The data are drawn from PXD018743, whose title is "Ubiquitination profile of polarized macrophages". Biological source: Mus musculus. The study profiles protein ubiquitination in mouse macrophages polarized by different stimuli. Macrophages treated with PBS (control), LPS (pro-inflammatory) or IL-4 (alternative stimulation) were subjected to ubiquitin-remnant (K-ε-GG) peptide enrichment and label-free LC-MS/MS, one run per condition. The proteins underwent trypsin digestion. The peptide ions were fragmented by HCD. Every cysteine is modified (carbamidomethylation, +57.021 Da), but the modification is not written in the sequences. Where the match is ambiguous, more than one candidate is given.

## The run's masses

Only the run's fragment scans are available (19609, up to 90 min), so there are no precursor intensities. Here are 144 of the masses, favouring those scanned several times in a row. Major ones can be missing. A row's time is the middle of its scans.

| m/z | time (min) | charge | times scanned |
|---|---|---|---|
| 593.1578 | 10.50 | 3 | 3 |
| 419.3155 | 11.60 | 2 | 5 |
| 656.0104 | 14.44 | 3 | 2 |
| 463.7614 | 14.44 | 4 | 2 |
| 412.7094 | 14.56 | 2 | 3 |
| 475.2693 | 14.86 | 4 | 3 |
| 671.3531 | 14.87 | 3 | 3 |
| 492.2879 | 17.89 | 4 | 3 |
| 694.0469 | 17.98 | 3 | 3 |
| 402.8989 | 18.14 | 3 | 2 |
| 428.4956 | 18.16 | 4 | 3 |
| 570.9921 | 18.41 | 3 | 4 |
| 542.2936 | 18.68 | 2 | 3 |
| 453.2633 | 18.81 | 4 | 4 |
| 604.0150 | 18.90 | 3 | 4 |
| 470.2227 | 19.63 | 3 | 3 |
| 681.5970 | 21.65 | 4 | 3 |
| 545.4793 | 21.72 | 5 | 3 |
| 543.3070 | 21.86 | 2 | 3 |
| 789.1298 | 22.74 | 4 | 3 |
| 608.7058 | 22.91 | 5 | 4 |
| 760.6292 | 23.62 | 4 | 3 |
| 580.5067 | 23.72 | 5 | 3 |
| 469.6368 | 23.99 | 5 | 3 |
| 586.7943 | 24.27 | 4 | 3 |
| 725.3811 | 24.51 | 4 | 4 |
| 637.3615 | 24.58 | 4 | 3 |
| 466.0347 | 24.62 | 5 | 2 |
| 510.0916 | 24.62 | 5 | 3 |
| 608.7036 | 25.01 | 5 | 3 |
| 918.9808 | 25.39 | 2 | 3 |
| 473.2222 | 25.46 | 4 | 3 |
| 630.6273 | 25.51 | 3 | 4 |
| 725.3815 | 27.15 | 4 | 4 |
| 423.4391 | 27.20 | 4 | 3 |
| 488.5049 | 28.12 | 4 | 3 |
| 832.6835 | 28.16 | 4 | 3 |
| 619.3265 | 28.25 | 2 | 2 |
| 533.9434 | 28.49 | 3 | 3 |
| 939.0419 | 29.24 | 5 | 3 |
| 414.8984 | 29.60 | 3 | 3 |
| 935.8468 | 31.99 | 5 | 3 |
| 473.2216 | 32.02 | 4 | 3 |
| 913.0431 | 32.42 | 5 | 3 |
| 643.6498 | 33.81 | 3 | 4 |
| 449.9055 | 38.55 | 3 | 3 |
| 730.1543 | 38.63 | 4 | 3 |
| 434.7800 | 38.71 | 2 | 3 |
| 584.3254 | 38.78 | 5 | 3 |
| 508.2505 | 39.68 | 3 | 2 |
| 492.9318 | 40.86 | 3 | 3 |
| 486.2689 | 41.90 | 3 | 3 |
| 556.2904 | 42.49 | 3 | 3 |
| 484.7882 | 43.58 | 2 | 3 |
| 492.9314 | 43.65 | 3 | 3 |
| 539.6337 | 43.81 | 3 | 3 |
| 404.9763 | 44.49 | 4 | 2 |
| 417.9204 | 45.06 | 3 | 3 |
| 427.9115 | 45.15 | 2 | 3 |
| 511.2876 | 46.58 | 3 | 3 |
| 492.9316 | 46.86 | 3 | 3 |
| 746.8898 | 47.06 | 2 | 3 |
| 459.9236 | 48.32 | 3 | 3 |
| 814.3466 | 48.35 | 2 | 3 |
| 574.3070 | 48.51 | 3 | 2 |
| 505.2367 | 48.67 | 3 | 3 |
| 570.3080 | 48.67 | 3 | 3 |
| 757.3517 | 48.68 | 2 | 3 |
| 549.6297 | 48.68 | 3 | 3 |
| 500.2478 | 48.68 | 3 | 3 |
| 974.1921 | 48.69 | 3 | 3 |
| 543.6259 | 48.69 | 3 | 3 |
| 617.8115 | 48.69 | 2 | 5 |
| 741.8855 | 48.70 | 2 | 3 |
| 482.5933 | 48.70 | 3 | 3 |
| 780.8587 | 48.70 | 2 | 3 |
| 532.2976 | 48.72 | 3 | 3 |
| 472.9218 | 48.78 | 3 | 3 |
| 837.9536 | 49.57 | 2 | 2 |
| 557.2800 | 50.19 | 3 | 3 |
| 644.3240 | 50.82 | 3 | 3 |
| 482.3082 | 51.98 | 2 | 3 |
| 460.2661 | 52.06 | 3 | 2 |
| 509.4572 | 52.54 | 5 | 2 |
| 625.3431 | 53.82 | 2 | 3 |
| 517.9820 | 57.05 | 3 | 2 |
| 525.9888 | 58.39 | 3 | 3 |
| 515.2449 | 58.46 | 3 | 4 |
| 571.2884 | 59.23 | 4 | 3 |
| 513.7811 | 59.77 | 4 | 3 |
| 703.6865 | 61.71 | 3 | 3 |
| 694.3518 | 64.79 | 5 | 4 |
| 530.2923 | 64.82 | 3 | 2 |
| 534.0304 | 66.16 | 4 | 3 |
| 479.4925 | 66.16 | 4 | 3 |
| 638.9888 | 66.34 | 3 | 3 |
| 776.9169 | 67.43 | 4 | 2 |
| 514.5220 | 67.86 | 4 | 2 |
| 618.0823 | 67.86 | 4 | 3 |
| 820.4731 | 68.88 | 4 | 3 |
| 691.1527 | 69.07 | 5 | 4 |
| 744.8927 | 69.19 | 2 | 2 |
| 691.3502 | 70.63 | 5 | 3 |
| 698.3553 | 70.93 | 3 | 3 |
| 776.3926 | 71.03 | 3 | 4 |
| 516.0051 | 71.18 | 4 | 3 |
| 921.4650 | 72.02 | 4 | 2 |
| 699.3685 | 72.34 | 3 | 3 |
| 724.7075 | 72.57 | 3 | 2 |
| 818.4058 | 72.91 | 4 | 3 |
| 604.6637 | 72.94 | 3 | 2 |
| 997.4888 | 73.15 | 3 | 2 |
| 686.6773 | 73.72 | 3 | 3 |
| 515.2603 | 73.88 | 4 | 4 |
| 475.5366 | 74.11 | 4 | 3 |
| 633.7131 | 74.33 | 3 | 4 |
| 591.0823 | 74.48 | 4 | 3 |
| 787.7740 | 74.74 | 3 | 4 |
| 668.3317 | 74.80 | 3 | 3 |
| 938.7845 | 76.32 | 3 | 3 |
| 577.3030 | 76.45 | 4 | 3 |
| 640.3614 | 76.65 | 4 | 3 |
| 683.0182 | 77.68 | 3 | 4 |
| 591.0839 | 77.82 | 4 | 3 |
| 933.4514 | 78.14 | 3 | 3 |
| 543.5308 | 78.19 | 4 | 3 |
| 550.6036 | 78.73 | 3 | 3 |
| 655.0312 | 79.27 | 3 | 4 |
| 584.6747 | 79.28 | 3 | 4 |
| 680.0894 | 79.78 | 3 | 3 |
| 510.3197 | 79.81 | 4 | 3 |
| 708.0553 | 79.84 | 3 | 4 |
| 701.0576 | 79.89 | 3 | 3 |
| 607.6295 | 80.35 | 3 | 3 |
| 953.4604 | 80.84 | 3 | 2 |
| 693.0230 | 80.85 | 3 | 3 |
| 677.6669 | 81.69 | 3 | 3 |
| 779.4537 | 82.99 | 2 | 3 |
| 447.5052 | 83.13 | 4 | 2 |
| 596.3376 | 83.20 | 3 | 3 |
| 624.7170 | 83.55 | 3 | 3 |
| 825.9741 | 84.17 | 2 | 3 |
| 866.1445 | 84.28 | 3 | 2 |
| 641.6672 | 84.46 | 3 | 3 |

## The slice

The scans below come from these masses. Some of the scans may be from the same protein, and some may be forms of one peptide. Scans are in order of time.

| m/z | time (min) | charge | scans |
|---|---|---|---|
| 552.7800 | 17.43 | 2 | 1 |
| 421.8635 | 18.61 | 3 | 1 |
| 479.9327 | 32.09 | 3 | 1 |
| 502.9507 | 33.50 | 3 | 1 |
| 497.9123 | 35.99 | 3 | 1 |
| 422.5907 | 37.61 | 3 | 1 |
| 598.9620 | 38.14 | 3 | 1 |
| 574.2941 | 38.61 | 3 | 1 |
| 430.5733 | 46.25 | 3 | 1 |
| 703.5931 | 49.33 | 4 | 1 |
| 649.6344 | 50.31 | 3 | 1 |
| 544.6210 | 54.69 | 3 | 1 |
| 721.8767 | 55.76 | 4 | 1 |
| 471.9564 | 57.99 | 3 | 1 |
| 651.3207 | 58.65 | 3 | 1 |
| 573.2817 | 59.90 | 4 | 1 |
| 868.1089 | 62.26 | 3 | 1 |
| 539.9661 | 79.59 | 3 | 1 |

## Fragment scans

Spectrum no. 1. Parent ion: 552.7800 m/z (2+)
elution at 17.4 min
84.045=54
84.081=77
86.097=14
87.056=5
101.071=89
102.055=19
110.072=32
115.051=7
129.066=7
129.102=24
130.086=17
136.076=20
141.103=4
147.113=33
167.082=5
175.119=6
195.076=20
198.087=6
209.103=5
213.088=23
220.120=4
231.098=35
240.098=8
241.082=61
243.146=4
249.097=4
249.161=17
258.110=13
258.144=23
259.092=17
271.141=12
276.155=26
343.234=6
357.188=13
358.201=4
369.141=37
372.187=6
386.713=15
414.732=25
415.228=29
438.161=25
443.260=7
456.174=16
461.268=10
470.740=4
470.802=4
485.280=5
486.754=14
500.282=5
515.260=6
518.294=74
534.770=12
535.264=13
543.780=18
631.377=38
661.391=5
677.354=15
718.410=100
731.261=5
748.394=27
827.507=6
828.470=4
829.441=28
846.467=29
Fragment ions: 147.113 [y1]; 276.155 [y2]; 518.294 [y3]; 631.377 [y4]; 718.410 [y5]; 846.467 [y6]; 259.092 [b2]; 129.102 [y1-H2O]; 130.086 [y1-NH3]; 258.144 [y2-H2O]; 500.282 [y3-H2O]; 829.441 [y6-NH3]; 414.732 [y6-H2O(2+)]; 415.228 [y6-NH3(2+)]; 241.082 [b2-H2O]; 369.141 [b3-H2O]; 456.174 [b4-H2O]; 102.055 [a1]; 231.098 [a2]; 543.780 [p-H2O(2+)]; 240.098 [internal EQ-H2O]; 258.110 [internal EQ]; 372.187 [internal K[+114.0429]E]; 443.260 [internal SLK[+114.0429]]; 84.045 [Imm-E-H2O]; 84.081 [Imm-K-NH3]; 86.097 [Imm-L/I]; 101.071 [Imm-Q]
Suggested sequence: EEQSLK[+114.0429]EK [99%]

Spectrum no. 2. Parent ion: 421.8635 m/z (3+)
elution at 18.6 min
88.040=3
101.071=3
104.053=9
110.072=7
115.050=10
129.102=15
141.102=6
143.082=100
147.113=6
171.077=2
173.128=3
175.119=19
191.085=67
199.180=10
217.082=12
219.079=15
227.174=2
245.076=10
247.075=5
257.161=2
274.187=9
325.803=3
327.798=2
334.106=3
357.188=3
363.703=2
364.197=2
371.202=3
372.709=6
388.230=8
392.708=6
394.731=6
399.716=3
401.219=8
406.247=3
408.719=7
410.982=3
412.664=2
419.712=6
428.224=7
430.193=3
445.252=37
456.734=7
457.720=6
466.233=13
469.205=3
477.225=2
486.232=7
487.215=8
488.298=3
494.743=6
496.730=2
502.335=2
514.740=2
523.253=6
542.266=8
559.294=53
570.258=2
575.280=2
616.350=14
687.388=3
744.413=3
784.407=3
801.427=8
Fragment ions: 175.119 [y1]; 274.187 [y2]; 388.230 [y3]; 445.252 [y4]; 559.294 [y5]; 801.427 [y6]; 401.219 [y6(2+)]; 523.253 [y8(2+)]; 219.079 [b2]; 334.106 [b3]; 257.161 [y2-NH3]; 371.202 [y3-NH3]; 428.224 [y4-NH3]; 542.266 [y5-NH3]; 784.407 [y6-NH3]; 392.708 [y6-NH3(2+)]; 456.734 [y7-H2O(2+)]; 514.740 [y8-NH3(2+)]; 191.085 [a2]; 217.082 [internal DE-CO]; 245.076 [internal DE]; 247.075 [internal MD]; 357.188 [internal K[+114.0429]N]; 469.205 [internal DEK[+114.0429]-H2O]; 486.232 [internal EK[+114.0429]N]; 487.215 [internal DEK[+114.0429]]; 88.040 [Imm-D]; 104.053 [Imm-M]
Suggested sequence: SMDEK[+114.0429]NGNVR [99%]

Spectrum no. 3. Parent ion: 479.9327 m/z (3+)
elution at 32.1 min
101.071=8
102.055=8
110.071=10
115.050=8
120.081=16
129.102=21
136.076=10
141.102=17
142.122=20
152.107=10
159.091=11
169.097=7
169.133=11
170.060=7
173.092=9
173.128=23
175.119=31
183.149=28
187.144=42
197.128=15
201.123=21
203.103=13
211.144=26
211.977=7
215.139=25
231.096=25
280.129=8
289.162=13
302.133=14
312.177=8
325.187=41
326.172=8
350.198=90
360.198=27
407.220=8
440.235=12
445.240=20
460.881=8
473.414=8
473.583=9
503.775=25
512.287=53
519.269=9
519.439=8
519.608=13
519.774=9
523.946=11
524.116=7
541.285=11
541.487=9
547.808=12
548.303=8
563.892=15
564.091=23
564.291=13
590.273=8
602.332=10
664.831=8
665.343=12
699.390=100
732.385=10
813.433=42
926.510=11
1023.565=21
Fragment ions: none
Suggested sequence: unidentified

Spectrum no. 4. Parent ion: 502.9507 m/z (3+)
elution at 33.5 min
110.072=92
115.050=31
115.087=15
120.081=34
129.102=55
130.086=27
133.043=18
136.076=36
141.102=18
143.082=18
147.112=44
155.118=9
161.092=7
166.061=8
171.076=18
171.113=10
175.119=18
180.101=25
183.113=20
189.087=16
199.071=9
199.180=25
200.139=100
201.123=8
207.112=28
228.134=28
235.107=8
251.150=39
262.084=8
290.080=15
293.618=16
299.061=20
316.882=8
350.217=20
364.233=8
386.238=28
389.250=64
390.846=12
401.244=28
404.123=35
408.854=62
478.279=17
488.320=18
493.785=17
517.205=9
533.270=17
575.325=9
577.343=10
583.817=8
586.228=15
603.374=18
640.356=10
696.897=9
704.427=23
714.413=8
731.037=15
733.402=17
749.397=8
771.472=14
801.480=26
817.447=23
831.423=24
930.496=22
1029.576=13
Fragment ions: 147.112 [y1]; 389.250 [y2]; 488.320 [y3]; 831.423 [y7]; 930.496 [y8]; 1029.576 [y9]; 583.817 [y10(2+)]; 640.356 [y11(2+)]; 696.897 [y12(2+)]; 228.134 [b2]; 478.279 [b4]; 577.343 [b5]; 129.102 [y1-H2O]; 130.086 [y1-NH3]; 200.139 [a2]; 350.217 [internal IHV]; 364.233 [internal IIH]; 110.072 [Imm-H]
Suggested sequence: NIIHVVGGNDVK[+114.0429]K [99%]

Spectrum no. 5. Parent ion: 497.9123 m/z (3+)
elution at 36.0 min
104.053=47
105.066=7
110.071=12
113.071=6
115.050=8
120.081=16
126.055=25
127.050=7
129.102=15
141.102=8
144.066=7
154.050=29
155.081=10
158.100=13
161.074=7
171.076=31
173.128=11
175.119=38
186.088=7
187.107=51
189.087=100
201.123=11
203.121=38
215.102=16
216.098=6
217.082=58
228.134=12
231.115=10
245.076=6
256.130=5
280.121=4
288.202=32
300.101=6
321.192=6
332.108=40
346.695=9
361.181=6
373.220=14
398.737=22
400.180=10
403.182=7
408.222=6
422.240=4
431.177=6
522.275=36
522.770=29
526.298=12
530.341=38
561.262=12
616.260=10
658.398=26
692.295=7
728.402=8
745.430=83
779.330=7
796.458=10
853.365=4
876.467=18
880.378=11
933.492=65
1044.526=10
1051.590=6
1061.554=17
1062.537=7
Fragment ions: 175.119 [y1]; 288.202 [y2]; 530.341 [y3]; 658.398 [y4]; 745.430 [y5]; 373.220 [y5(2+)]; 876.467 [y6]; 933.492 [y7]; 1061.554 [y8]; 217.082 [b2]; 332.108 [b3]; 431.177 [b4]; 616.260 [b6]; 321.192 [y4-NH3(2+)]; 728.402 [y5-NH3]; 1044.526 [y8-NH3]; 522.275 [y8-H2O(2+)]; 522.770 [y8-NH3(2+)]; 189.087 [a2]; 403.182 [a4]; 186.088 [internal QG]; 187.107 [internal DV-CO]; 215.102 [internal DV]; 216.098 [internal SQ]; 228.134 [internal VQ]; 245.076 [internal ED]; 400.180 [internal DVQG]; 104.053 [Imm-M]
Suggested sequence: SEDVQGMSQK[+114.0429]IR [99%]

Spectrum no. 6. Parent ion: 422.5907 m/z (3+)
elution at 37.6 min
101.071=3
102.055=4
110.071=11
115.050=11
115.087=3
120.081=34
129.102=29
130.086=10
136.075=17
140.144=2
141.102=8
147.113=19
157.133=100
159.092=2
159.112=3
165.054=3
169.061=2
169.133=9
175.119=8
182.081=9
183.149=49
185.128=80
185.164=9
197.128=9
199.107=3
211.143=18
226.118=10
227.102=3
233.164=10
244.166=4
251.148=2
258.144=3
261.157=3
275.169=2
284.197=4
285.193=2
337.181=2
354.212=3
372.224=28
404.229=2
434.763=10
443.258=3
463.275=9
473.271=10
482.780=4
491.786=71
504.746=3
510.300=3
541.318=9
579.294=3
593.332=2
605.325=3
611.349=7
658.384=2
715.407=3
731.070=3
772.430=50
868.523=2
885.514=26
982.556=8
Fragment ions: 147.113 [y1]; 275.169 [y2]; 372.224 [y3]; 473.271 [y4]; 715.407 [y5]; 772.430 [y6]; 885.514 [y7]; 443.258 [y7(2+)]; 982.556 [y8]; 491.786 [y8(2+)]; 541.318 [y9(2+)]; 185.128 [b2]; 284.197 [b3]; 129.102 [y1-H2O]; 130.086 [y1-NH3]; 258.144 [y2-NH3]; 354.212 [y3-H2O]; 482.780 [y8-H2O(2+)]; 157.133 [a2]; 169.133 [internal VP-CO]; 183.149 [internal PL-CO]; 197.128 [internal VP]; 199.107 [internal TP]; 211.143 [internal PL]; 226.118 [internal PQ]; 510.300 [internal PLGK[+114.0429]]; 611.349 [internal PLGK[+114.0429]T]; 101.071 [Imm-Q]
Suggested sequence: ALVPLGK[+114.0429]TPQK [99%]

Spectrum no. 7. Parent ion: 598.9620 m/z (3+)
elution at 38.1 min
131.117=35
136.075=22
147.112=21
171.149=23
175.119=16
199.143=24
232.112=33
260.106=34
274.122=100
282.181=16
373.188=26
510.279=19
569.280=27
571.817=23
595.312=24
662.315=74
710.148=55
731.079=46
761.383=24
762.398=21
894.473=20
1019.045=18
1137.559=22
Fragment ions: none
Suggested sequence: not identified

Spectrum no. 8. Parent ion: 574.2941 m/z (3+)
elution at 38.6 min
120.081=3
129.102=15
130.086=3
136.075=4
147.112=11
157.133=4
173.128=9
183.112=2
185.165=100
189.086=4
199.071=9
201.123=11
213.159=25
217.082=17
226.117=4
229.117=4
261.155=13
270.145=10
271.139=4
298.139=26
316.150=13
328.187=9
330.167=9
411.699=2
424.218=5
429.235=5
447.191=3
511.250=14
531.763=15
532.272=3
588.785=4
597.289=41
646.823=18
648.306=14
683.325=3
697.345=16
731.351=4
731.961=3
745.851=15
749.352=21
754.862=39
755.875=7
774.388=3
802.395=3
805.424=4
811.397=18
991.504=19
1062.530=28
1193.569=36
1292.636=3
Fragment ions: 147.112 [y1]; 261.155 [y2]; 424.218 [y3]; 511.250 [y4]; 648.306 [y5]; 749.352 [y6]; 991.504 [y7]; 1062.530 [y8]; 531.763 [y8(2+)]; 1193.569 [y9]; 597.289 [y9(2+)]; 1292.636 [y10]; 646.823 [y10(2+)]; 697.345 [y11(2+)]; 754.862 [y12(2+)]; 811.397 [y13(2+)]; 213.159 [b2]; 328.187 [b3]; 429.235 [b4]; 129.102 [y1-H2O]; 130.086 [y1-NH3]; 731.351 [y6-H2O]; 745.851 [y12-H2O(2+)]; 802.395 [y13-H2O(2+)]; 185.165 [a2]; 173.128 [internal TV-CO]; 183.112 [internal TV-H2O]; 189.086 [internal DT-CO]; 199.071 [internal DT-H2O]; 201.123 [internal TV]; 217.082 [internal DT]; 229.117 [internal LD]; 298.139 [internal DTV-H2O]; 316.150 [internal DTV]; 330.167 [internal LDT]; 447.191 [internal DTVM]; 136.075 [Imm-Y]
Suggested sequence: VLDTVMAK[+114.0429]THSYNK [99%]

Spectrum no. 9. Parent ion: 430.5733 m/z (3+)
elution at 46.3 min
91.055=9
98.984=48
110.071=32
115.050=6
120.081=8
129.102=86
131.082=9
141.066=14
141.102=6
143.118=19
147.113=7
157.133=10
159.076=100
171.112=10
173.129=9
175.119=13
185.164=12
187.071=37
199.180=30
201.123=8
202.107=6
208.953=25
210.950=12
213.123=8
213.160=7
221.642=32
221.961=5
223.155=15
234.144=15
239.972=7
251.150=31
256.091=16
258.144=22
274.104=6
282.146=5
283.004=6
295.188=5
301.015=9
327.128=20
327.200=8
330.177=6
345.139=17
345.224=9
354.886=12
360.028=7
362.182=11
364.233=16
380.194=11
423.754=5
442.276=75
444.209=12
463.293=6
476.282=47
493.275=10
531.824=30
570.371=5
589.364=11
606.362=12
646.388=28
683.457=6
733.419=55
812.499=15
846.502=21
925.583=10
Fragment ions: 147.113 [y1]; 234.144 [y2]; 476.282 [y3]; 589.364 [y4]; 295.188 [y4(2+)]; 646.388 [y5]; 733.419 [y6]; 846.502 [y7]; 423.754 [y7(2+)]; 187.071 [b2]; 274.104 [b3]; 345.139 [b4]; 444.209 [b5]; 129.102 [y1-H2O]; 256.091 [b3-H2O]; 327.128 [b4-H2O]; 159.076 [a2]; 258.144 [internal SAV]
Suggested sequence: DASAVLSGIK[+114.0429]SK [99%]
Another precursor seems to contribute: LIHLEIKPAVR (3+, m/z 430.27): 175.119 [y1]; 345.224 [y3]; 364.233 [b3]; 442.276 [y4]; 570.371 [y5]; 606.362 [b5]; 683.457 [y6]; 812.499 [y7]; 925.583 [y8]

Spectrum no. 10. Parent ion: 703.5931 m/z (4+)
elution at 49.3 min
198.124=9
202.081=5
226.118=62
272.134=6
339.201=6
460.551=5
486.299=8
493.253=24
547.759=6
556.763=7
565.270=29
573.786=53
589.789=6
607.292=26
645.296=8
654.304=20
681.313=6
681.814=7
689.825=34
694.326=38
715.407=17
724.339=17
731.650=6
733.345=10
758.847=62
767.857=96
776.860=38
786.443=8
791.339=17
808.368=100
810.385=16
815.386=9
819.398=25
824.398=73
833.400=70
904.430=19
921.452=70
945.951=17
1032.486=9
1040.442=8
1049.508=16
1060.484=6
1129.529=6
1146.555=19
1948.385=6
Fragment ions: 493.253 [y4]; 607.292 [y5]; 694.326 [y6]; 808.368 [y7]; 921.452 [y8]; 1049.508 [y9]; 1146.555 [y10]; 573.786 [y10(2+)]; 589.789 [b9(2+)]; 654.304 [b10(2+)]; 689.825 [b11(2+)]; 733.345 [b12(2+)]; 776.860 [b13(2+)]; 833.400 [b14(2+)]; 945.951 [b16(2+)]; 272.134 [y2-NH3]; 791.339 [y7-NH3]; 904.430 [y8-NH3]; 1032.486 [y9-NH3]; 1129.529 [y10-NH3]; 565.270 [y10-NH3(2+)]; 1060.484 [b8-NH3]; 645.296 [b10-H2O(2+)]; 681.313 [b11-NH3(2+)]; 724.339 [b12-H2O(2+)]; 767.857 [b13-H2O(2+)]; 824.398 [b14-H2O(2+)]; 198.124 [internal PQ-CO]; 202.081 [internal NS]; 226.118 [internal PQ]; 339.201 [internal LPQ]; 681.814 [b11-NH3(2+) M+1]
Suggested sequence: NEK[+114.0429]HLFHGTEASSLPQLNSNGFNR [99%]

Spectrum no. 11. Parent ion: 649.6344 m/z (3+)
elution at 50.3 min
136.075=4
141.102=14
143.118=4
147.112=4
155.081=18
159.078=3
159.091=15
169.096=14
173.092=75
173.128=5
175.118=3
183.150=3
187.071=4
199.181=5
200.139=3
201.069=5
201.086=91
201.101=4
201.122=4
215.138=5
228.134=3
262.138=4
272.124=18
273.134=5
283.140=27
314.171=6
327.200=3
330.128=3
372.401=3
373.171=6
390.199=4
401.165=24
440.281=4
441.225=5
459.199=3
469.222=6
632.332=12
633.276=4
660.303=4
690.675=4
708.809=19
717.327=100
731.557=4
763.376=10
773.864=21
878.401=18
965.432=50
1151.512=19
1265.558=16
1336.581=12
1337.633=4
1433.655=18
Fragment ions: 147.112 [y1]; 262.138 [y2]; 390.199 [y3]; 632.332 [y4]; 763.376 [y5]; 878.401 [y6]; 965.432 [y7]; 1151.512 [y8]; 1265.558 [y9]; 633.276 [y9(2+)]; 1336.581 [y10]; 1433.655 [y11]; 717.327 [y11(2+)]; 773.864 [y12(2+)]; 201.086 [b2]; 272.124 [b3]; 401.165 [b4]; 373.171 [y3-NH3]; 708.809 [y11-NH3(2+)]; 173.092 [a2]; 141.102 [internal PA-CO]; 169.096 [internal PA]; 283.140 [internal PAN]; 314.171 [internal AEI]; 330.128 [internal EAE]; 459.199 [internal ANWS]; 159.091 [Imm-W]
Suggested sequence: AEAEIPANWSDMK[+114.0429]QDK [99%]

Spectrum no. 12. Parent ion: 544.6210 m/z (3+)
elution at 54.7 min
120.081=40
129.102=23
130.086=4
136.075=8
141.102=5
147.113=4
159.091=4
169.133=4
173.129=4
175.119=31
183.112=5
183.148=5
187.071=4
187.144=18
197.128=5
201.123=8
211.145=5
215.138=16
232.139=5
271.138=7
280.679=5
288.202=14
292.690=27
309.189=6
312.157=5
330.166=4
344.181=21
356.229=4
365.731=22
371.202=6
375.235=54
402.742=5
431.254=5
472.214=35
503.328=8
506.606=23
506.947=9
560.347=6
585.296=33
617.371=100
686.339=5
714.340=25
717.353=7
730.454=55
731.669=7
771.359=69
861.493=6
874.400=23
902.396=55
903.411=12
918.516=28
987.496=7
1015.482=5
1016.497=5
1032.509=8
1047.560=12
Fragment ions: 175.119 [y1]; 288.202 [y2]; 375.235 [y3]; 617.371 [y4]; 309.189 [y4(2+)]; 730.454 [y5]; 365.731 [y5(2+)]; 861.493 [y6]; 431.254 [y6(2+)]; 918.516 [y7]; 1047.560 [y8]; 472.214 [b4]; 585.296 [b5]; 714.340 [b6]; 771.359 [b7]; 902.396 [b8]; 1015.482 [b9]; 874.400 [a8]; 987.496 [a9]; 173.129 [internal SI-CO]; 183.112 [internal SI-H2O]; 187.071 [internal EG]; 201.123 [internal SI]; 356.229 [internal IK[+114.0429]]
Suggested sequence: ARDEIEGMIK[+114.0429]SIR [99%]

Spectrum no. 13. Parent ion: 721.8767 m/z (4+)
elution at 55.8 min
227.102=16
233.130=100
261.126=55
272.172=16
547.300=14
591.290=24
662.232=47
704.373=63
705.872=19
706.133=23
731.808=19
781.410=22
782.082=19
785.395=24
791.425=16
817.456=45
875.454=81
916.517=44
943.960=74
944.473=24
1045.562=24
Fragment ions: 591.290 [y5]; 704.373 [y6]; 817.456 [y7]; 916.517 [y8]; 1045.562 [y9]; 875.454 [y22(3+)]; 261.126 [b2]; 233.130 [a2]; 705.872 [p-CH4SO(4+)]
Suggested sequence: M[+15.9949]LSALSHKQIEVEDK[+114.0429]EVLISNGWK [75%] / M[+15.9949]LSALSHK[+114.0429]QIEVEDKEVLISNGWK [15%]
These differ only in where the modification sits.

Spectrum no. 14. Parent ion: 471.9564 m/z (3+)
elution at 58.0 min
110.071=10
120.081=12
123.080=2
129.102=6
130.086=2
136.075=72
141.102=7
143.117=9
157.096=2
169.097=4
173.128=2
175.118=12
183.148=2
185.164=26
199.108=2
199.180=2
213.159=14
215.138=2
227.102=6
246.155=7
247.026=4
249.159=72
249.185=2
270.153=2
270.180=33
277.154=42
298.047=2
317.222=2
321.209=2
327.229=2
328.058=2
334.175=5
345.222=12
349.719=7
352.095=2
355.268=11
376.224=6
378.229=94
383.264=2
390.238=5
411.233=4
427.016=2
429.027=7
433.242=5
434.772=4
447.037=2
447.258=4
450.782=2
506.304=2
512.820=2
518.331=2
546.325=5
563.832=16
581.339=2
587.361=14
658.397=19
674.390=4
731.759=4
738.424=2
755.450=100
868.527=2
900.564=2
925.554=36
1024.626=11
Fragment ions: 175.118 [y1]; 246.155 [y2]; 345.222 [y3]; 587.361 [y4]; 658.397 [y5]; 755.450 [y6]; 378.229 [y6(2+)]; 868.527 [y7]; 434.772 [y7(2+)]; 925.554 [y8]; 1024.626 [y9]; 512.820 [y9(2+)]; 277.154 [b2]; 390.238 [b3]; 546.325 [b5]; 738.424 [y6-NH3]; 249.159 [a2]; 518.331 [a5]; 129.102 [internal VG-CO]; 141.102 [internal PA-CO]; 157.096 [internal VG]; 169.097 [internal PA]; 185.164 [internal LV-CO]; 213.159 [internal LV]; 270.180 [internal LVG]; 376.224 [internal YLV]; 383.264 [internal LVGL]; 411.233 [internal PAK[+114.0429]]; 433.242 [internal YLVG]; 581.339 [internal PAK[+114.0429]VA]; 136.075 [Imm-Y]
Suggested sequence: IYLVGLPAK[+114.0429]VAR [99%]

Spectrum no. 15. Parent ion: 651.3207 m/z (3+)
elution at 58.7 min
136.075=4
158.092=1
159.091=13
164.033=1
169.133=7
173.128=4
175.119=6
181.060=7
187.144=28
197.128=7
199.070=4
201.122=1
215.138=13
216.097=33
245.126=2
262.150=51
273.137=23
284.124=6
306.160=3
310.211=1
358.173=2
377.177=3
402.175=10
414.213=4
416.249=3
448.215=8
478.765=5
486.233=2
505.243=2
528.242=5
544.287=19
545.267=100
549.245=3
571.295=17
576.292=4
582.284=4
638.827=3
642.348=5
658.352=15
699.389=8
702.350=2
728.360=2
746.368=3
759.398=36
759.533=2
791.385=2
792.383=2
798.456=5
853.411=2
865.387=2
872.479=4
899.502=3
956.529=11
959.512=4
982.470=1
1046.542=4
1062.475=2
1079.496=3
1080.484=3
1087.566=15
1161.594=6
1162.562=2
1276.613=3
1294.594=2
Fragment ions: none
Suggested sequence: none found

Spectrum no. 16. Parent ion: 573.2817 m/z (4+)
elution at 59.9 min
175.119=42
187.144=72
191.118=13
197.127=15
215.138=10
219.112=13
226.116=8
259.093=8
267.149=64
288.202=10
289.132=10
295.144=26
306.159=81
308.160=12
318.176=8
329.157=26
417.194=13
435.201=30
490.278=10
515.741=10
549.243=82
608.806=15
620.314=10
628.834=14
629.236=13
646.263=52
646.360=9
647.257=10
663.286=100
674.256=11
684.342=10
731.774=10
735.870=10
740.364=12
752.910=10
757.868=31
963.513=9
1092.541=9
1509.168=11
Fragment ions: 175.119 [y1]; 306.159 [y2]; 435.201 [y3]; 549.243 [y4]; 663.286 [y5]; 295.144 [b2]; 515.741 [b7(2+)]; 628.834 [b9(2+)]; 757.868 [b11(2+)]; 289.132 [y2-NH3]; 417.194 [y3-H2O]; 646.263 [y5-NH3]; 620.314 [b9-NH3(2+)]; 684.342 [b10-H2O(2+)]; 267.149 [a2]; 259.093 [internal EE]
Suggested sequence: FFQK[+114.0429]NNHLIEEINNEMR [99%]

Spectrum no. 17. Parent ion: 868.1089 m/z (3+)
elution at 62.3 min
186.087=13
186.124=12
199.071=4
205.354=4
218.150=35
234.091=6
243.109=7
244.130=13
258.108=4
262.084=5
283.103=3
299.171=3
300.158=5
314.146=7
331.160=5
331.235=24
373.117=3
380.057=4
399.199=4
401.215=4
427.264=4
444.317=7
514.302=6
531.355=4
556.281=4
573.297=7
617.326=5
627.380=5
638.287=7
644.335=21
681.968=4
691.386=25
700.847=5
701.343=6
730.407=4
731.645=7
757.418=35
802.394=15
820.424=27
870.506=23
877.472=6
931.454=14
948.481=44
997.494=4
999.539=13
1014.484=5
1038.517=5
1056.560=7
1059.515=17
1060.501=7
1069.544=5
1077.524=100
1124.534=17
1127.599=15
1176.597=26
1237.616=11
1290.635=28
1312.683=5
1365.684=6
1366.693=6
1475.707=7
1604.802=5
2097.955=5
Fragment ions: 218.150 [y2]; 331.235 [y3]; 444.317 [y4]; 531.355 [y5]; 691.386 [y6]; 820.424 [y7]; 948.481 [y8]; 1077.524 [y9]; 1176.597 [y10]; 1290.635 [y11]; 1475.707 [y13]; 802.394 [y15(2+)]; 244.130 [b3]; 331.160 [b4]; 573.297 [b5]; 644.335 [b6]; 757.418 [b7]; 870.506 [b8]; 999.539 [b9]; 1056.560 [b10]; 1127.599 [b11]; 1312.683 [b13]; 931.454 [y8-NH3]; 1059.515 [y9-H2O]; 1060.501 [y9-NH3]; 700.847 [y12-H2O(2+)]; 701.343 [y12-NH3(2+)]; 556.281 [b5-NH3]; 186.087 [internal GQ]; 243.109 [internal QN]; 258.108 [internal EQ]; 300.158 [internal LEG]; 314.146 [internal GAGQ]; 399.199 [internal GQNV]; 401.215 [internal SK[+114.0429]A]; 427.264 [internal K[+114.0429]AI]; 514.302 [internal SK[+114.0429]AI]
Suggested sequence: SGVSK[+114.0429]AILEGAGQNVEQECSLLAK [99%]

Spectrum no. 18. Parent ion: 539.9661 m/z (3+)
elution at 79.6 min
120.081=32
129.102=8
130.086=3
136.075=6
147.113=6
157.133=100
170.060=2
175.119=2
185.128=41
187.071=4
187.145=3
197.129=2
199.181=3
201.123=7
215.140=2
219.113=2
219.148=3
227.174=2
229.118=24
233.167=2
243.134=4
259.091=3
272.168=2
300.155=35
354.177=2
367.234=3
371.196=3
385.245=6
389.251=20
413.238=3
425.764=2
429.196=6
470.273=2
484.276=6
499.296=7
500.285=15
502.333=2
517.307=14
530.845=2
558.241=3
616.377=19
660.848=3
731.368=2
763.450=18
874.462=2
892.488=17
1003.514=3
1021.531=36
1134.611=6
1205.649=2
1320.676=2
Fragment ions: 147.113 [y1]; 389.251 [y2]; 517.307 [y3]; 616.377 [y4]; 763.450 [y5]; 892.488 [y6]; 1021.531 [y7]; 1134.611 [y8]; 1205.649 [y9]; 1320.676 [y10]; 660.848 [y10(2+)]; 185.128 [b2]; 413.238 [b4]; 484.276 [b5]; 129.102 [y1-H2O]; 130.086 [y1-NH3]; 499.296 [y3-H2O]; 500.285 [y3-NH3]; 1003.514 [y7-H2O]; 157.133 [a2]; 385.245 [a4]; 187.071 [internal DA]; 199.181 [internal II-CO]; 201.123 [internal ID-CO]; 215.140 [internal IE-CO]; 227.174 [internal II]; 229.118 [internal ID]; 243.134 [internal IE]; 259.091 [internal EE]; 300.155 [internal IDA]; 429.196 [internal DAIE]; 470.273 [internal VQK[+114.0429]]; 120.081 [Imm-F]
Suggested sequence: AIIDAIEEFVQK[+114.0429]K [99%]

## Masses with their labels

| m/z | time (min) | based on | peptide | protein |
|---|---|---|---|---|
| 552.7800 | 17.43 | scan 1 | EEQSLK[+114.0429]EK | Parp14 |
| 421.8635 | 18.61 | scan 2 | SMDEK[+114.0429]NGNVR | Parp14 |
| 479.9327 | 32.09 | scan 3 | not assigned | - |
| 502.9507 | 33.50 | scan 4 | NIIHVVGGNDVK[+114.0429]K | Parp14 |
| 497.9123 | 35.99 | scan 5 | SEDVQGMSQK[+114.0429]IR | Parp14 |
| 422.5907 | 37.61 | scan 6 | ALVPLGK[+114.0429]TPQK | Parp14 |
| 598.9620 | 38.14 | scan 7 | not assigned | - |
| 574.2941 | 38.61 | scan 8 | VLDTVMAK[+114.0429]THSYNK | Parp14 |
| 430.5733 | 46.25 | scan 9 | DASAVLSGIK[+114.0429]SK | Parp14 |
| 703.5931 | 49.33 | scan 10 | NEK[+114.0429]HLFHGTEASSLPQLNSNGFNR | Parp14 |
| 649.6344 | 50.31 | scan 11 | AEAEIPANWSDMK[+114.0429]QDK | Parp14 |
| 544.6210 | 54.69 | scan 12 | ARDEIEGMIK[+114.0429]SIR | Parp14 |
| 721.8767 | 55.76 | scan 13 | M[+15.9949]LSALSHKQIEVEDK[+114.0429]EVLISNGWK (site uncertain) | Parp14 |
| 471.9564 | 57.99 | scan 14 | IYLVGLPAK[+114.0429]VAR | Parp14 |
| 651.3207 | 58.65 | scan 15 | not assigned | - |
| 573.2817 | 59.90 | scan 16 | FFQK[+114.0429]NNHLIEEINNEMR | Parp14 |
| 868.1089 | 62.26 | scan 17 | SGVSK[+114.0429]AILEGAGQNVEQECSLLAK | Parp14 |
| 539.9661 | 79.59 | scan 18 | AIIDAIEEFVQK[+114.0429]K | Parp14 |

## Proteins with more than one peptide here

- Scans 1, 2, 4, 5, 6, 8, 9, 10, 11, 12, 13, 14, 16, 17 and 18: 15 peptides of Protein mono-ADP-ribosyltransferase PARP14 (Parp14, Q2EMV9). These scans cover residues 278-291, 332-348, 384-395, 437-448, 461-468, 590-613, 968-979, 1004-1014, 1267-1290, 1308-1320, 1357-1369, 1523-1535, 1617-1632 and 1682-1715 of its 1817 residues.